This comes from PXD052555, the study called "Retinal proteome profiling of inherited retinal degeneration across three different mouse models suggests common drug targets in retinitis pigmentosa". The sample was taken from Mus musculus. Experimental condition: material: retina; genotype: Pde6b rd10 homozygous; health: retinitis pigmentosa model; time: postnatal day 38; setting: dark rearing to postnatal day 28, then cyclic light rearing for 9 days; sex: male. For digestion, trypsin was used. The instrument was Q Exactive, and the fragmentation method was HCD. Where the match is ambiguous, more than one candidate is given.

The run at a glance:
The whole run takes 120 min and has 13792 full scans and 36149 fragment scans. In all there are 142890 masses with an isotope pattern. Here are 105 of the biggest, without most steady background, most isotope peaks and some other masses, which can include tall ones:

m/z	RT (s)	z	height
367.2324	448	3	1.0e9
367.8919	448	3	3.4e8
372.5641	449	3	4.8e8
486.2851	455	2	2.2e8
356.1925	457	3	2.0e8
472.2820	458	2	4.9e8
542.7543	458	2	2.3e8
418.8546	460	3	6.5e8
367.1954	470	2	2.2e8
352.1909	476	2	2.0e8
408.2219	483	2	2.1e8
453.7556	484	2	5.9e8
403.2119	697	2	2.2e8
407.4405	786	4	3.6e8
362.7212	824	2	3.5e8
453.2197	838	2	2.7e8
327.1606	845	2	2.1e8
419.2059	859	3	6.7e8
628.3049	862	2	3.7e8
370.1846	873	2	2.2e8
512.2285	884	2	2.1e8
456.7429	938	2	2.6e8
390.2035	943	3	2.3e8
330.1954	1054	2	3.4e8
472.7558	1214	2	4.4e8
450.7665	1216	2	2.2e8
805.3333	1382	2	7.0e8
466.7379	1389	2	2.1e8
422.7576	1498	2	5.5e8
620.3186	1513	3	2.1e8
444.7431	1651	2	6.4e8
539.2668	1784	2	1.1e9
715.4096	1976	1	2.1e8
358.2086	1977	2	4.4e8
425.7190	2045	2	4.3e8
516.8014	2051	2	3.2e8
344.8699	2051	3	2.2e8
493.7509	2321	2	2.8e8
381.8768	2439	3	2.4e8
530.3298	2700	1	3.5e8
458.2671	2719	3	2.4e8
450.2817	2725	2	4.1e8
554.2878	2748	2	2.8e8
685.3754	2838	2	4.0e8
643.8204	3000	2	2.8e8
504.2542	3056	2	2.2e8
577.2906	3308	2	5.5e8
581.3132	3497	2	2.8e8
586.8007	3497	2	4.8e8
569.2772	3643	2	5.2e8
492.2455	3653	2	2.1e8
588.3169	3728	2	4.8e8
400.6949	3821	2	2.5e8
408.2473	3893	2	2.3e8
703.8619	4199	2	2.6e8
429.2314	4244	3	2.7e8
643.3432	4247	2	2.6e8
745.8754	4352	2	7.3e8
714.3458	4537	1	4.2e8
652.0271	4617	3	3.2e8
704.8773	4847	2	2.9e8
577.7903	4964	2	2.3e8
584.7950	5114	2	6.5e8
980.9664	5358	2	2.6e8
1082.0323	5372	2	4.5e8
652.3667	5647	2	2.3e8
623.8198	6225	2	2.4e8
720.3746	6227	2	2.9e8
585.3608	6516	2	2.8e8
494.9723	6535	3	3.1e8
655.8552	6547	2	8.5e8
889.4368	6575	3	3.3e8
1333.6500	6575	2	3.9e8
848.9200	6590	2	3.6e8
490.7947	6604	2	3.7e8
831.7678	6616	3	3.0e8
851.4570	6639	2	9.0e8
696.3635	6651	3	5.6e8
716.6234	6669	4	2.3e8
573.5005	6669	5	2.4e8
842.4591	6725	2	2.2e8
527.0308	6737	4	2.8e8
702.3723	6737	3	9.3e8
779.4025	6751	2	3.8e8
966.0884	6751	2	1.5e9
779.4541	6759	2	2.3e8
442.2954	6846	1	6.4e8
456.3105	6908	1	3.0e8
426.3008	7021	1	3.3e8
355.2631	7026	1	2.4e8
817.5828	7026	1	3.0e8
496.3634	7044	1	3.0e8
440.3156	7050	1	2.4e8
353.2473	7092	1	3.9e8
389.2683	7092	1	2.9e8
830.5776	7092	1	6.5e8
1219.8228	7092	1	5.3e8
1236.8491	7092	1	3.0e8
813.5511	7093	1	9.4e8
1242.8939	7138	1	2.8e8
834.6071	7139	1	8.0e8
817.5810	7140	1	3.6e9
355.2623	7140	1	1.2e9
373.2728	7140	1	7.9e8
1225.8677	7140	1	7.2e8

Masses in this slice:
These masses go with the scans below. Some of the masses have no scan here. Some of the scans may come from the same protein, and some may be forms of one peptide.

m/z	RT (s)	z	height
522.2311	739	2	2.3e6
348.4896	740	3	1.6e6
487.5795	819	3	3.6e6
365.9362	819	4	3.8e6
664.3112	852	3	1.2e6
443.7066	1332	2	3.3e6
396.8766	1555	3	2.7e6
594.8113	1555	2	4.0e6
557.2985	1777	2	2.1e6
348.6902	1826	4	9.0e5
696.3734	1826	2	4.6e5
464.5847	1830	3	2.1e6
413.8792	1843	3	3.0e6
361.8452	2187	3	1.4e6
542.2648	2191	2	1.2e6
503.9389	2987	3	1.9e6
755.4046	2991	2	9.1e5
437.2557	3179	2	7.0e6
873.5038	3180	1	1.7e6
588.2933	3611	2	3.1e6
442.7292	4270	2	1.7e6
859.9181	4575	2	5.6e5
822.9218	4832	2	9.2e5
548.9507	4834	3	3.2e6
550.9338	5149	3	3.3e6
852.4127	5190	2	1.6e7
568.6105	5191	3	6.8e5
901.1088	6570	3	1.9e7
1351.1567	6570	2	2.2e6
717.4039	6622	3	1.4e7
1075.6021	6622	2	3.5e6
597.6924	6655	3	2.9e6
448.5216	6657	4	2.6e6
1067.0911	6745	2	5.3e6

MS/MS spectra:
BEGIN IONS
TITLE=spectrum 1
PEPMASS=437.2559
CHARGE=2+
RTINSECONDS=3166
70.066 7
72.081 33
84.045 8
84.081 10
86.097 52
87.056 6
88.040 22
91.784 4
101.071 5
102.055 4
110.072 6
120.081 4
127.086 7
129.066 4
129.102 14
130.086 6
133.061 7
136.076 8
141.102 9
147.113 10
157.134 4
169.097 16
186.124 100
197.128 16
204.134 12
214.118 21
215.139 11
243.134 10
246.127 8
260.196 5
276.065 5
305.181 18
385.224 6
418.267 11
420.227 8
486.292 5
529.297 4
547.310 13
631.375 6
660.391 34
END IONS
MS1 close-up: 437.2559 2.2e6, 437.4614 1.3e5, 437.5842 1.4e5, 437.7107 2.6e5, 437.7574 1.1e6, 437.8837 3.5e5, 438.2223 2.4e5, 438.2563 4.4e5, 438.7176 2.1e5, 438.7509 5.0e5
Candidate: NVLELTGK (confidence 99%)
Marked peaks: 72.08 is Imm-V; 84.05 is Imm-E-H2O; 84.08 is Imm-K-NH3; 86.10 is Imm-L/I; 87.06 is a1; 102.06 is Imm-E; 129.10 is y1-H2O; 130.09 is y1-NH3; 147.11 is y1; 186.12 is a2; 197.13 is int. LT-H2O; 204.13 is y2; 214.12 is b2; 215.14 is int. LT; 243.13 is int. LE; 305.18 is y3; 418.27 is y4; 529.30 is y5-H2O; 547.31 is y5; 660.39 is y6

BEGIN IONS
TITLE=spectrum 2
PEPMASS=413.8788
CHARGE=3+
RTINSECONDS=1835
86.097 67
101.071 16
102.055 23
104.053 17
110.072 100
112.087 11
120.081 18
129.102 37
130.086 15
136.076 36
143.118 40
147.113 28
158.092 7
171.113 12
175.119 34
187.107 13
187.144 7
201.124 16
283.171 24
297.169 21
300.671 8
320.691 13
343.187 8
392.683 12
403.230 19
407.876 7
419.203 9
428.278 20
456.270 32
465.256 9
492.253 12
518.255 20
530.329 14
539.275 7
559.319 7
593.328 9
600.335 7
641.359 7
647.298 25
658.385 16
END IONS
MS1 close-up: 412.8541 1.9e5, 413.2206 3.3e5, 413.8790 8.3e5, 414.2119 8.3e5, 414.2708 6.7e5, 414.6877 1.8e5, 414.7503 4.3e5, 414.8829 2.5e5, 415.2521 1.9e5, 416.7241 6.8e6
Candidate: RWIHEDVER (confidence 99%)
Marked peaks: 86.10 is Imm-L/I; 102.06 is Imm-E; 110.07 is Imm-H; 112.09 is Imm-R-NH3; 158.09 is y1-NH3; 175.12 is y1; 297.17 is b4++; 343.19 is b2; 392.68 is y6++; 403.23 is y3; 407.88 is parent-H2O+++; 419.20 is b6++; 428.28 is a3; 456.27 is b3; 518.26 is y4; 593.33 is b4; 647.30 is y5

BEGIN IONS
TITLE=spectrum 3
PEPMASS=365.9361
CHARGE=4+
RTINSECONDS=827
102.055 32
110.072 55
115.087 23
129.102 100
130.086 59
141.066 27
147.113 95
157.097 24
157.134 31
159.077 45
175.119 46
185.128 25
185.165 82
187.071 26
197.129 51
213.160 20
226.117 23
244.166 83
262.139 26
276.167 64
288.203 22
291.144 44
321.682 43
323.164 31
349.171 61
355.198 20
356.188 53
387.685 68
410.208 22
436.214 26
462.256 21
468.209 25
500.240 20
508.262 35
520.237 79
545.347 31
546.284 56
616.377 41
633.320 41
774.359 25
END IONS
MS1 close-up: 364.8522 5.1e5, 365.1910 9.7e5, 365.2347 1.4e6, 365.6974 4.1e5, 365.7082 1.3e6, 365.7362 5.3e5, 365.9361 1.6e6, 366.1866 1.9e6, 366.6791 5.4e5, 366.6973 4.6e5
Candidate: DRVHHEPQLSDK (confidence 99%)
Marked peaks: 102.06 is Imm-E; 110.07 is Imm-H; 129.10 is y1-H2O; 130.09 is y1-NH3; 147.11 is y1; 262.14 is y2; 291.14 is b7+++; 323.16 is b5++; 349.17 is y3; 387.69 is b6++; 436.21 is b7++; 462.26 is y4; 500.24 is b8++; 508.26 is b4; 774.36 is b6

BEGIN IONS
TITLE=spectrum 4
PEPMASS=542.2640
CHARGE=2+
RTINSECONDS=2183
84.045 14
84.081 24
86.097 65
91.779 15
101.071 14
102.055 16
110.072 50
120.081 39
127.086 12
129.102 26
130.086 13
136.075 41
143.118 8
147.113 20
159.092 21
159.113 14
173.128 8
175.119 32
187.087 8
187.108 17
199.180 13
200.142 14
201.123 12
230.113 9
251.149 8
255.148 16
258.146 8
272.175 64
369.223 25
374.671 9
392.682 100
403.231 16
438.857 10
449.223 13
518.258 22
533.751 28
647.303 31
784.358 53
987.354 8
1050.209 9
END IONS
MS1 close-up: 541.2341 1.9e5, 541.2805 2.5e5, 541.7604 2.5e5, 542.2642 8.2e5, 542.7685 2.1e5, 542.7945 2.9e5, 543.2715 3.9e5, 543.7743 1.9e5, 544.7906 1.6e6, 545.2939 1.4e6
Compared with scan 2, the neutral mass is about 156.10 Da lighter. Recurring here: scan 2's y1, y3, y4, y5 and y6++.
Candidate: WIHEDVER (confidence 99%)
Marked peaks: 84.05 is Imm-E-H2O; 86.10 is Imm-L/I; 102.06 is Imm-E; 110.07 is Imm-H; 159.09 is Imm-W; 175.12 is y1; 251.15 is int. IH; 272.18 is a2; 392.68 is y6++; 403.23 is y3; 449.22 is y7++; 518.26 is y4; 533.75 is parent-NH3++; 647.30 is y5; 784.36 is y6

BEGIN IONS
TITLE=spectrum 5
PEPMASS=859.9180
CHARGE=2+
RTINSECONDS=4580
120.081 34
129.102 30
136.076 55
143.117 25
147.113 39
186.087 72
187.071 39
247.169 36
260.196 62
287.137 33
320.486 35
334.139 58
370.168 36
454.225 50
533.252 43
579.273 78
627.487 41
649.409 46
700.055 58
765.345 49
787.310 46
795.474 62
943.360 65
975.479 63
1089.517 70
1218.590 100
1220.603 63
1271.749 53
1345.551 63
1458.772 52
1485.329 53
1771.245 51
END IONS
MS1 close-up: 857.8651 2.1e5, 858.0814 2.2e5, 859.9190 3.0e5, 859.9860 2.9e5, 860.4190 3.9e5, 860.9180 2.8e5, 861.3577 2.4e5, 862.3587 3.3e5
Candidate: GQTTIENPLWSSSGNK (confidence 99%)
Marked peaks: 129.10 is y1-H2O; 147.11 is y1; 186.09 is b2; 287.14 is b3; 370.17 is b4-H2O; 454.23 is int. IENP; 579.27 is y6; 765.35 is y7; 975.48 is y9; 1089.52 is y10; 1218.59 is y11

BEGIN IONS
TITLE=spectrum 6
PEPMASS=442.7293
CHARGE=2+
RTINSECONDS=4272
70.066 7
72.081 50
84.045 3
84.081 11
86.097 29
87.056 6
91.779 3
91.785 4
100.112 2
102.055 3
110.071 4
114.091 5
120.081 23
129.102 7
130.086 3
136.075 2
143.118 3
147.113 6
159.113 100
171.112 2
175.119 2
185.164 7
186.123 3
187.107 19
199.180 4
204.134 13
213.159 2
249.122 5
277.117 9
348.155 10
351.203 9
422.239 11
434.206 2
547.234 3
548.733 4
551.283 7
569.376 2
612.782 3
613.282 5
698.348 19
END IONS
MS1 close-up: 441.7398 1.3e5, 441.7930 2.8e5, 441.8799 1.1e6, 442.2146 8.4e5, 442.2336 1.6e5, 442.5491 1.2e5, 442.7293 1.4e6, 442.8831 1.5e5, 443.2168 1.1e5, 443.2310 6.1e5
Candidate: SVFEAFGK (confidence 99%)
Marked peaks: 72.08 is Imm-V; 84.05 is Imm-E-H2O; 84.08 is Imm-K-NH3; 102.06 is Imm-E; 120.08 is Imm-F; 129.10 is y1-H2O; 130.09 is y1-NH3; 147.11 is y1; 159.11 is a2; 186.12 is y2-H2O; 187.11 is b2; 204.13 is y2; 249.12 is int. FE-CO; 277.12 is int. FE; 348.16 is int. FEA; 351.20 is y3; 422.24 is y4; 551.28 is y5; 698.35 is y6

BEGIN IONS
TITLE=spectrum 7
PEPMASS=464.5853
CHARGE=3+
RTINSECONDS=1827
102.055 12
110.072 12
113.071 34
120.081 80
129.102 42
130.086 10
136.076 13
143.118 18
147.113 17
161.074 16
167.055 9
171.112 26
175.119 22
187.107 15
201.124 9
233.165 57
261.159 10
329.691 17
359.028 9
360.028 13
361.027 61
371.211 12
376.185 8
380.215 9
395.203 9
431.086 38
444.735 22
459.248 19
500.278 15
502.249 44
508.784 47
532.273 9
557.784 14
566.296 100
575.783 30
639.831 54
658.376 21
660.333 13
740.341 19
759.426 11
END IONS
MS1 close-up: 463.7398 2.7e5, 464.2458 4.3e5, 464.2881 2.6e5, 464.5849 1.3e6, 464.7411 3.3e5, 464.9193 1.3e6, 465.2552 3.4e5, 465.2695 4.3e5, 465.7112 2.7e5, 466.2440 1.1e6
Candidate: LFDVGGQRSERK (confidence 99%)
Marked peaks: 102.06 is Imm-E; 120.08 is Imm-F; 129.10 is y1-H2O; 130.09 is y1-NH3; 147.11 is y1; 233.17 is a2; 261.16 is b2; 376.19 is b3; 459.25 is y8++; 508.78 is y9++; 532.27 is b5; 557.78 is y10-NH3++; 566.30 is y10++; 639.83 is y11++

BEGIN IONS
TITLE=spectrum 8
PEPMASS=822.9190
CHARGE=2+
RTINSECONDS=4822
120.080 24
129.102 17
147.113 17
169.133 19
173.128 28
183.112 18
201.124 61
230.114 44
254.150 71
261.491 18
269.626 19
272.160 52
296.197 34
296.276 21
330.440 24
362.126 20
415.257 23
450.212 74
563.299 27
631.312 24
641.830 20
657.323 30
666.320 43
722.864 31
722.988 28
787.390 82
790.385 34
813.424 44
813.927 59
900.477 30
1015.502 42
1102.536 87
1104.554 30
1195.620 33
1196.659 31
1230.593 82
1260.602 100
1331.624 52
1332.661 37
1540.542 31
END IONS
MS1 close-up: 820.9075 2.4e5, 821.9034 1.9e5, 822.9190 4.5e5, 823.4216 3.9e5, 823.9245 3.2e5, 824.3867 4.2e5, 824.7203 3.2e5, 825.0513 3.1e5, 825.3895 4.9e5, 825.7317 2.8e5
Candidate: LSLTQSDISHIGSMR (confidence 99%)
Marked peaks: 173.13 is a2; 183.11 is b2-H2O; 201.12 is b2; 230.11 is int. TQ; 296.20 is b3-H2O; 415.26 is b4; 450.21 is y4; 563.30 is y5; 657.32 is y12-H2O++; 666.32 is y12++; 722.86 is y13++; 787.39 is y7; 813.93 is parent-H2O++; 900.48 is y8; 1015.50 is y9; 1102.54 is y10; 1195.62 is b11; 1230.59 is y11; 1331.62 is y12

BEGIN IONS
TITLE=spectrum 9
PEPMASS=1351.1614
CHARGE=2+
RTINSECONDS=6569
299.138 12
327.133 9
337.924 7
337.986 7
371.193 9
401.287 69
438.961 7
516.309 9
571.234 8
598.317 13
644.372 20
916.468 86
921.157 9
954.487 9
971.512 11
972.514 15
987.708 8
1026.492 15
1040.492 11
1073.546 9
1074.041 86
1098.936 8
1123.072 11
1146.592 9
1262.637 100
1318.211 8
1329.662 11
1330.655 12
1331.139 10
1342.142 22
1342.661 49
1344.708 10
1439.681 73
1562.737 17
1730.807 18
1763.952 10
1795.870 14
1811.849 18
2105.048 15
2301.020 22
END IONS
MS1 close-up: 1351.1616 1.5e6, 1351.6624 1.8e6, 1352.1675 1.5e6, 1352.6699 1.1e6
Candidate: YYLDSLDRIGAGDYQPTEQDILR (confidence 90%)
Marked peaks: 299.14 is a2; 327.13 is b2; 401.29 is y3; 516.31 is y4; 571.23 is int. PTEQD; 644.37 is y5; 916.47 is y16++; 954.49 is y8-NH3; 971.51 is y8; 1026.49 is b8; 1074.04 is y19++; 1262.64 is y10; 1342.14 is parent-H2O++; 1439.68 is b13; 1562.74 is y14; 1730.81 is b15; 2301.02 is b20

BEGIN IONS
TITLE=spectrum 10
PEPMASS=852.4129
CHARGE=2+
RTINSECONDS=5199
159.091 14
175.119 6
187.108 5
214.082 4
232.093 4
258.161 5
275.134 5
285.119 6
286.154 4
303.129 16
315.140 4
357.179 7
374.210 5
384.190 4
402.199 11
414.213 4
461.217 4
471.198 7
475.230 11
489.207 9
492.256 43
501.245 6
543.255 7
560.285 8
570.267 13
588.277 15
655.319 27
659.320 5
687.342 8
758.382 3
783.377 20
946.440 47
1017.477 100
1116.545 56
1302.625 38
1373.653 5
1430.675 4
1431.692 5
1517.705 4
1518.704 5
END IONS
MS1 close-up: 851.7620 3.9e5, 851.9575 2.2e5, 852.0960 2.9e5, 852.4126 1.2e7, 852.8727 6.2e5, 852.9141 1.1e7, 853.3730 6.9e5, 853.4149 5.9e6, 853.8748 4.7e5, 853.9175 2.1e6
Candidate: VSSGAWVAYQYPGYR (confidence 99%)
Marked peaks: 159.09 is Imm-W; 175.12 is y1; 187.11 is b2; 214.08 is int. SSG-H2O; 232.09 is int. SSG; 258.16 is int. WV-CO; 286.15 is int. WV; 303.13 is int. SSGA; 384.19 is b5-H2O; 402.20 is b5; 414.21 is int. GAWV; 475.23 is y4-NH3; 492.26 is y4; 560.29 is a6; 570.27 is b6-H2O; 588.28 is b6; 655.32 is y5; 687.34 is b7; 758.38 is b8; 783.38 is y6; 946.44 is y7; 1017.48 is y8; 1116.55 is y9; 1302.63 is y10; 1373.65 is y11; 1430.68 is y12; 1517.71 is y13; 1518.70 is y13 iso1

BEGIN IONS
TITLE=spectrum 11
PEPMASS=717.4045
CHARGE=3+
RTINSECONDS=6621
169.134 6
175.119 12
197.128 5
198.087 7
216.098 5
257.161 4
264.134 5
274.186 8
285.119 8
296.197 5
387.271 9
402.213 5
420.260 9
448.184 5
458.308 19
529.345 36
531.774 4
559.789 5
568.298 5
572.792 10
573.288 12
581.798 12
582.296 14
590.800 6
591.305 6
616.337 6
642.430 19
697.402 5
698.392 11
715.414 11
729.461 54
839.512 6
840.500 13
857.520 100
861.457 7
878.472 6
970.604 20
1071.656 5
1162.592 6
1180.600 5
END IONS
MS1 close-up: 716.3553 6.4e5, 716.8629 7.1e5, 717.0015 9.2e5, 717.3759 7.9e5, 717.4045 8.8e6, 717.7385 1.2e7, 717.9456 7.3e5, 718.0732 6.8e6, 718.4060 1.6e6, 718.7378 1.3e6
Candidate: QYKPVVYSNTIQSLAAIVR (confidence 99%)
Marked peaks: 169.13 is int. PV-CO; 175.12 is y1; 197.13 is int. PV; 198.09 is int. NT-H2O; 216.10 is int. NT; 257.16 is y2-NH3; 264.13 is a2; 274.19 is y2; 296.20 is int. PVV; 387.27 is y3; 402.21 is b3-H2O; 420.26 is y8-H2O++; 458.31 is y4; 529.35 is y5; 581.80 is b10-H2O++; 582.30 is b10-H2O++ iso1; 590.80 is b10++; 591.31 is b10++ iso1; 642.43 is y6; 697.40 is b6-H2O; 698.39 is b6-NH3; 715.41 is b6; 729.46 is y7; 839.51 is y8-H2O; 840.50 is y8-NH3; 857.52 is y8; 861.46 is b7-NH3; 878.47 is b7; 970.60 is y9; 1071.66 is y10; 1162.59 is b10-H2O; 1180.60 is b10

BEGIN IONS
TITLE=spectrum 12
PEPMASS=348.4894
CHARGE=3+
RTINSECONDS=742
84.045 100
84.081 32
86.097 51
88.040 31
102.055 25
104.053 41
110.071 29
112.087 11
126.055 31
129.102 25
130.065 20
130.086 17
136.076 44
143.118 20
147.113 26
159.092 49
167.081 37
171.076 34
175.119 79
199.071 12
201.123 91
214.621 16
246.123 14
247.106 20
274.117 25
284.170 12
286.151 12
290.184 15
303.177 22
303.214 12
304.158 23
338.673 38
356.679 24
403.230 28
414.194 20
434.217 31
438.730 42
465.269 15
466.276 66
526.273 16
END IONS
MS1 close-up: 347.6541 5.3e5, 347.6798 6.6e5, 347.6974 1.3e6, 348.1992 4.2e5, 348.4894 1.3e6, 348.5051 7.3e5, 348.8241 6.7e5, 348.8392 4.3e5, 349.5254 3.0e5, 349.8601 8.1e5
Candidate: ESDWNQHK (confidence 99%)
Marked peaks: 84.05 is Imm-E-H2O; 84.08 is Imm-K-NH3; 88.04 is Imm-D; 102.06 is a1; 110.07 is Imm-H; 129.10 is y1-H2O; 130.09 is y1-NH3; 147.11 is y1; 159.09 is Imm-W; 199.07 is b2-H2O; 284.17 is y2; 356.68 is y5++; 414.19 is y6++; 526.27 is y4

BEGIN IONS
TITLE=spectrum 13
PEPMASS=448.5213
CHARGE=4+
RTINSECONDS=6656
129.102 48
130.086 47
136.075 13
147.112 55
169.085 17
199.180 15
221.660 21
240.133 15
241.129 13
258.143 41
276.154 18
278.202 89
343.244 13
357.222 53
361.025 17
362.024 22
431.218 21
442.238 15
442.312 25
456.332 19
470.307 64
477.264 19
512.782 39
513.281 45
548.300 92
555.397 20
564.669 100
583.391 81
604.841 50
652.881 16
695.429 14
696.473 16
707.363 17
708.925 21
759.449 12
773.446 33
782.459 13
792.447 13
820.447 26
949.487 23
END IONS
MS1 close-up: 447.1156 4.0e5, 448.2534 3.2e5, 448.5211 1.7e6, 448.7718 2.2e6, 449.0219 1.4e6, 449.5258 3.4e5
Candidate: VTRIILAAFRNFLEK (confidence 99%)
Marked peaks: 129.10 is y1-H2O; 130.09 is y1-NH3; 147.11 is y1; 258.14 is y2-H2O; 276.15 is y2; 357.22 is b3; 442.31 is a4; 470.31 is b4; 477.26 is y7++; 512.78 is y8++; 513.28 is y8++ iso1; 548.30 is y9++; 555.40 is a5; 564.67 is y14+++; 583.39 is b5; 604.84 is y10++; 696.47 is b6; 708.93 is y12-H2O++

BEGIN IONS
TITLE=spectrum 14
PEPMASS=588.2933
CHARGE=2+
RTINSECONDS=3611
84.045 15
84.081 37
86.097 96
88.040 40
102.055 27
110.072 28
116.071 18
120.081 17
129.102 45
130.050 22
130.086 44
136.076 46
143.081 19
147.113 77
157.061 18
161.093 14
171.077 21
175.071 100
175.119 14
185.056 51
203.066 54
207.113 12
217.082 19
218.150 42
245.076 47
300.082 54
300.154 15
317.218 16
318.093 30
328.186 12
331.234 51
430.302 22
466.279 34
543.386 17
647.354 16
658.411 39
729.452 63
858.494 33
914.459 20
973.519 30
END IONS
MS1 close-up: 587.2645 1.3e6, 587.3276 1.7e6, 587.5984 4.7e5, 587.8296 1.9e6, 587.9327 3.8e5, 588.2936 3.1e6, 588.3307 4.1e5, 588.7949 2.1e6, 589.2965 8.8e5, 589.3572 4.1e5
Candidate: DSDEADLVLAK (confidence 99%)
Marked peaks: 84.05 is Imm-E-H2O; 84.08 is Imm-K-NH3; 86.10 is Imm-L/I; 88.04 is a1; 102.06 is Imm-E; 129.10 is y1-H2O; 130.09 is y1-NH3; 147.11 is y1; 175.07 is a2; 185.06 is b2-H2O; 203.07 is b2; 217.08 is int. DE-CO; 218.15 is y2; 245.08 is int. DE; 300.08 is b3-H2O; 300.15 is int. ADL; 318.09 is b3; 328.19 is int. DLV; 331.23 is y3; 430.30 is y4; 543.39 is y5; 658.41 is y6; 729.45 is y7; 858.49 is y8; 973.52 is y9

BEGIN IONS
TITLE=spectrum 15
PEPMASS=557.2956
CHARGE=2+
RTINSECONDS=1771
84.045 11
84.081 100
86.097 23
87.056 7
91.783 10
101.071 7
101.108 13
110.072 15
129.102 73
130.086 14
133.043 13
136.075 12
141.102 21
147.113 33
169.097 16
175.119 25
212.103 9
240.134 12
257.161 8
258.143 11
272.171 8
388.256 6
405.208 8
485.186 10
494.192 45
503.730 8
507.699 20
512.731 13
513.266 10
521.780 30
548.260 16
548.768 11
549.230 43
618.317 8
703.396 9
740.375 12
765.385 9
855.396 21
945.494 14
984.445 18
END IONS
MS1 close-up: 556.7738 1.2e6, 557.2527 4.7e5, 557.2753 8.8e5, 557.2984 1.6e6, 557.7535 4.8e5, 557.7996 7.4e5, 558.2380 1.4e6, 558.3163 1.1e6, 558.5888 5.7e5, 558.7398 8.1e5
Candidate: APNQTDVLQK (confidence 90%)
Marked peaks: 84.05 is Imm-Q-NH3; 84.08 is Imm-K-NH3; 86.10 is Imm-L/I; 87.06 is Imm-N; 101.07 is Imm-Q; 101.11 is Imm-K; 129.10 is y1-H2O; 130.09 is y1-NH3; 141.10 is a2; 147.11 is y1; 169.10 is b2; 257.16 is y2-H2O; 258.14 is y2-NH3; 388.26 is y3; 513.27 is y9-NH3++; 521.78 is y9++; 703.40 is y6; 945.49 is y8

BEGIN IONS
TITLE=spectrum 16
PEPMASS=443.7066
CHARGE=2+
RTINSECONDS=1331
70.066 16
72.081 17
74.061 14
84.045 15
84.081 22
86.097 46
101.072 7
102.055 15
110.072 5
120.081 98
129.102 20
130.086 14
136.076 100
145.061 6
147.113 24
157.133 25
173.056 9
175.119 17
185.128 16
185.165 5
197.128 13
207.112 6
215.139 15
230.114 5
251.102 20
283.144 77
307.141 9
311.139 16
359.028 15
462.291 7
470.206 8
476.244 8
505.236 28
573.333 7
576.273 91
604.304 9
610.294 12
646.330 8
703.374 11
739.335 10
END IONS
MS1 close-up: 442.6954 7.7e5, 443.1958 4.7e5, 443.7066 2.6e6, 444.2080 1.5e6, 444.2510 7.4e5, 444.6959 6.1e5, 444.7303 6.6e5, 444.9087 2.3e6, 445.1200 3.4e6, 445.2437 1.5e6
Candidate: FYAGGSER (confidence 98%)
Marked peaks: 84.05 is Imm-E-H2O; 102.06 is Imm-E; 120.08 is Imm-F; 136.08 is Imm-Y; 145.06 is int. GS; 175.12 is y1; 283.14 is a2; 311.14 is b2; 505.24 is y5; 576.27 is y6; 739.34 is y7

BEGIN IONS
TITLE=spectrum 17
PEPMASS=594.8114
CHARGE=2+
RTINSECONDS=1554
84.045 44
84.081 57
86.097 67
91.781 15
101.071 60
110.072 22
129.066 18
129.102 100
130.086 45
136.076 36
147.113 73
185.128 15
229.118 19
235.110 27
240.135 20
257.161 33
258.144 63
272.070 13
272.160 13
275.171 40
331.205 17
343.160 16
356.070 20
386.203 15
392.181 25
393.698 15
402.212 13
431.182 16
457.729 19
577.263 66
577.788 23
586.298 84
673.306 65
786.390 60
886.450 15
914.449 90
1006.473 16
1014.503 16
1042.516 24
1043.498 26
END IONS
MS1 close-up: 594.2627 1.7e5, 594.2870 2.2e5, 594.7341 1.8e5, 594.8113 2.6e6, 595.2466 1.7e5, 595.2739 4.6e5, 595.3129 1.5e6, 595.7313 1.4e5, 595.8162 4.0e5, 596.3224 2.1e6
Candidate: NC(+57.02)RLELQQK (confidence 99%)
Marked peaks: 84.05 is Imm-E-H2O; 84.08 is Imm-K-NH3; 86.10 is Imm-L/I; 101.07 is Imm-Q; 129.10 is y1-H2O; 130.09 is y1-NH3; 147.11 is y1; 257.16 is y2-H2O; 258.14 is y2-NH3; 275.17 is y2; 386.20 is y3-NH3; 393.70 is b6++; 431.18 is b3; 457.73 is b7++; 586.30 is parent-NH3++; 673.31 is b5; 786.39 is b6; 886.45 is a7; 914.45 is b7; 1042.52 is b8

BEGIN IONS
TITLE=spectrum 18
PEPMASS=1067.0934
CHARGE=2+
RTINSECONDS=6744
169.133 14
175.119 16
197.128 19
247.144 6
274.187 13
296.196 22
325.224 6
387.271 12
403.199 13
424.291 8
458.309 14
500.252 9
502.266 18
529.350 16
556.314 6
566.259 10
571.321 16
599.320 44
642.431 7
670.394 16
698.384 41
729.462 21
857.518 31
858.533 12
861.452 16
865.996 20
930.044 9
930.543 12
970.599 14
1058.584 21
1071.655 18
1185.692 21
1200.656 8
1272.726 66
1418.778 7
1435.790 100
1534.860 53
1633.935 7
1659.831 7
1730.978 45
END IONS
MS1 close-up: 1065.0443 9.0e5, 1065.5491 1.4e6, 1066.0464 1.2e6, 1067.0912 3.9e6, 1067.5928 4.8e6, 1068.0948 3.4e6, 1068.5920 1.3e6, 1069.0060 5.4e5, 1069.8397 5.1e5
Compared with scan 11, this peptide measures about 17.02 Da lighter. The peaks in common include that scan's y3, y4, y5, y6, y7, y8, y9 and y10. Moved by the same mass: scan 11's b6 to 698.38, b7 to 861.45.
Candidate: (-17.03)-QYKPVVYSNTIQSLAAIVR (confidence 99%)
Marked peaks: 169.13 is int. PV-CO; 175.12 is y1; 197.13 is int. PV; 274.19 is y2; 296.20 is int. PVV; 325.22 is int. KPV; 387.27 is y3; 403.20 is b3; 424.29 is int. KPVV; 458.31 is y4; 500.25 is b4; 529.35 is y5; 571.32 is a5; 599.32 is b5; 642.43 is y6; 670.39 is a6; 698.38 is b6; 729.46 is y7; 857.52 is y8; 861.45 is b7; 866.00 is y16++; 930.04 is y17++; 930.54 is y17++ iso1; 970.60 is y9; 1058.58 is parent-NH3++; 1071.66 is y10; 1185.69 is y11; 1272.73 is y12; 1418.78 is y13-NH3; 1435.79 is y13; 1534.86 is y14; 1633.94 is y15; 1730.98 is y16

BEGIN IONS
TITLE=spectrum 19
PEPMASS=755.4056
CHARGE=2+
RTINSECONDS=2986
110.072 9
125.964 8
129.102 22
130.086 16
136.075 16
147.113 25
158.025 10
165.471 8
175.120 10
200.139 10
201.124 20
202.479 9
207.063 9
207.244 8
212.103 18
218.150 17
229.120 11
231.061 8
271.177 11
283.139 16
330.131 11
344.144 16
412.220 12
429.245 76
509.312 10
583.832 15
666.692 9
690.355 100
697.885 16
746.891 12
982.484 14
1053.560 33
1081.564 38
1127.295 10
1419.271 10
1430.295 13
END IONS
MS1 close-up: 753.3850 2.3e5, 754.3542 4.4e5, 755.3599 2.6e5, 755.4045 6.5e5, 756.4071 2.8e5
Candidate: DLDINRPGTVPNAK (confidence 99%)
Marked peaks: 129.10 is y1-H2O; 130.09 is y1-NH3; 147.11 is y1; 200.14 is y2-H2O; 201.12 is a2; 212.10 is int. PN; 218.15 is y2; 229.12 is b2; 283.14 is int. PNA; 344.14 is b3; 412.22 is y4-NH3; 429.25 is y4; 583.83 is y11++; 697.89 is y13++; 746.89 is parent-NH3++; 982.48 is b9; 1053.56 is y10; 1081.56 is b10

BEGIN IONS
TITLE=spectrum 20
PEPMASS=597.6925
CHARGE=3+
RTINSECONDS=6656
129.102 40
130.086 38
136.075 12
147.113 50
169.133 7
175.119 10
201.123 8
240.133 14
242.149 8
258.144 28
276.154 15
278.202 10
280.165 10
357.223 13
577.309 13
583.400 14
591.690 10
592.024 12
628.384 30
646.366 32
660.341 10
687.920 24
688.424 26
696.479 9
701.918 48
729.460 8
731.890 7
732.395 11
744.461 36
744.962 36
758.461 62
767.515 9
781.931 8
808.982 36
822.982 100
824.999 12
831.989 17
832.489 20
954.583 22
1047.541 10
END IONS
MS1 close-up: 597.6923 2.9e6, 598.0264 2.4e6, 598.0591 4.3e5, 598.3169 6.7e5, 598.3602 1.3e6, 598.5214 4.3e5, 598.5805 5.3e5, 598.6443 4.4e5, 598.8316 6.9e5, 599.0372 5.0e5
Same neutral mass as scan 13, at another charge and at about the same time. Shared peaks include that scan's b3, b6, y1 and y2.
Candidate: VTRIILAAFRNFLEK (confidence 99%)
Marked peaks: 129.10 is y1-H2O; 130.09 is y1-NH3; 147.11 is y1; 201.12 is b2; 258.14 is y2-H2O; 276.15 is y2; 357.22 is b3; 591.69 is parent-H2O+++; 592.02 is parent-H2O+++ iso1; 628.38 is b11++; 696.48 is b6; 701.92 is b12++; 758.46 is b13++; 767.52 is b7; 822.98 is b14++

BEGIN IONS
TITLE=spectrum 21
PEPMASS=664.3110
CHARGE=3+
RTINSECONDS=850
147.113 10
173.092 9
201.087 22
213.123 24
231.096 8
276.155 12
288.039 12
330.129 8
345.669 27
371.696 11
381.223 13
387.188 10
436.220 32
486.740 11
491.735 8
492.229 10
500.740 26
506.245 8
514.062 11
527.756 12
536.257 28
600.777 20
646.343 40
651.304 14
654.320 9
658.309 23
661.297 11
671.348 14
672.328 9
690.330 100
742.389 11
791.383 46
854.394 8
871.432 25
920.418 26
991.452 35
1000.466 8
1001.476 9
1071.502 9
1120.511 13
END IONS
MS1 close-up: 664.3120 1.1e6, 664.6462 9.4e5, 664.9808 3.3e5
Candidate: KREQEAEEAETPSTEEK (confidence 99%)
Marked peaks: 147.11 is y1; 173.09 is int. EA-CO; 201.09 is int. EA; 231.10 is int. ET; 276.16 is y2; 330.13 is int. EAE; 345.67 is y6++; 371.70 is b6++; 387.19 is y3-H2O; 436.22 is b7++; 491.74 is b8-H2O++; 492.23 is b8-NH3++; 500.74 is b8++; 506.25 is y4; 536.26 is b9++; 600.78 is b10++; 651.30 is b11++; 654.32 is b5-NH3; 658.31 is parent-H2O+++; 671.35 is b5; 672.33 is y6-H2O; 690.33 is y6; 742.39 is b6; 791.38 is y7; 854.39 is b7-NH3; 871.43 is b7; 920.42 is y8; 991.45 is y9; 1000.47 is b8; 1001.48 is b8 iso1; 1071.50 is b9; 1120.51 is y10

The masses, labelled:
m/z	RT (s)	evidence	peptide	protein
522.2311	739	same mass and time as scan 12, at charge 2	ESDWNQHK	Bin1
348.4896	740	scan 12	ESDWNQHK	Bin1
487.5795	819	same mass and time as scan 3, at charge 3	DRVHHEPQLSDK	Calu
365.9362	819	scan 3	DRVHHEPQLSDK	Calu
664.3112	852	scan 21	KREQEAEEAETPSTEEK	Dcps
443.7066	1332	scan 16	FYAGGSER	Nsfl1c
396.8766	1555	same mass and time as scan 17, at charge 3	NC(+57.02)RLELQQK	Cbr1
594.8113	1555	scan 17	NC(+57.02)RLELQQK	Cbr1
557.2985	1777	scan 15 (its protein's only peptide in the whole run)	APNQTDVLQK	Ifit3 (rests on one peptide)
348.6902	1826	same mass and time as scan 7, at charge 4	LFDVGGQRSERK	Gnao1
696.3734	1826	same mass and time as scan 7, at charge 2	LFDVGGQRSERK	Gnao1
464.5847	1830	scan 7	LFDVGGQRSERK	Gnao1
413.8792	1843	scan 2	RWIHEDVER	Calu
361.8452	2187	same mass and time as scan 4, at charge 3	WIHEDVER	Calu
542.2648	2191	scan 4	WIHEDVER	Calu
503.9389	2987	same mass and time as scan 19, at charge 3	DLDINRPGTVPNAK	Ndrg4
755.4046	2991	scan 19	DLDINRPGTVPNAK	Ndrg4
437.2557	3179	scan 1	NVLELTGK	Gatd3
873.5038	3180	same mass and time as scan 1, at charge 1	NVLELTGK	Gatd3
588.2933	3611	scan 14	DSDEADLVLAK	Cbx3
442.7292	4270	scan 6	SVFEAFGK	Puf60
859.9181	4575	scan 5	GQTTIENPLWSSSGNK	Mdga2
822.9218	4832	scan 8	LSLTQSDISHIGSMR	Macroh2a2
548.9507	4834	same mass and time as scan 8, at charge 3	LSLTQSDISHIGSMR	Macroh2a2
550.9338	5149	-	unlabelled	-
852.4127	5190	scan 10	VSSGAWVAYQYPGYR	Cryba2
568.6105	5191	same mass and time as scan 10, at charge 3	VSSGAWVAYQYPGYR	Cryba2
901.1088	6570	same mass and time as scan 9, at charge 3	YYLDSLDRIGAGDYQPTEQDILR	Gnao1
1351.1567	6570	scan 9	YYLDSLDRIGAGDYQPTEQDILR	Gnao1
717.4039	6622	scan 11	QYKPVVYSNTIQSLAAIVR	Gnao1
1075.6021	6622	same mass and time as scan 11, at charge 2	QYKPVVYSNTIQSLAAIVR	Gnao1
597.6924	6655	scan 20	VTRIILAAFRNFLEK	Atp6v1h
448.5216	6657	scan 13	VTRIILAAFRNFLEK	Atp6v1h
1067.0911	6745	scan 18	(-17.03)-QYKPVVYSNTIQSLAAIVR	Gnao1

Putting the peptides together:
- Scans 2, 3 and 4: 3 peptides of Calumenin (Calu, O35887). These scans cover residues 26-37 and 103-111 of its 315 residues.
- Scans 7, 9, 11 and 18: 3 peptides of Guanine nucleotide-binding protein G(o) subunit alpha (Gnao1, P18872). These scans cover residues 68-86, 155-177 and 199-210 of its 354 residues.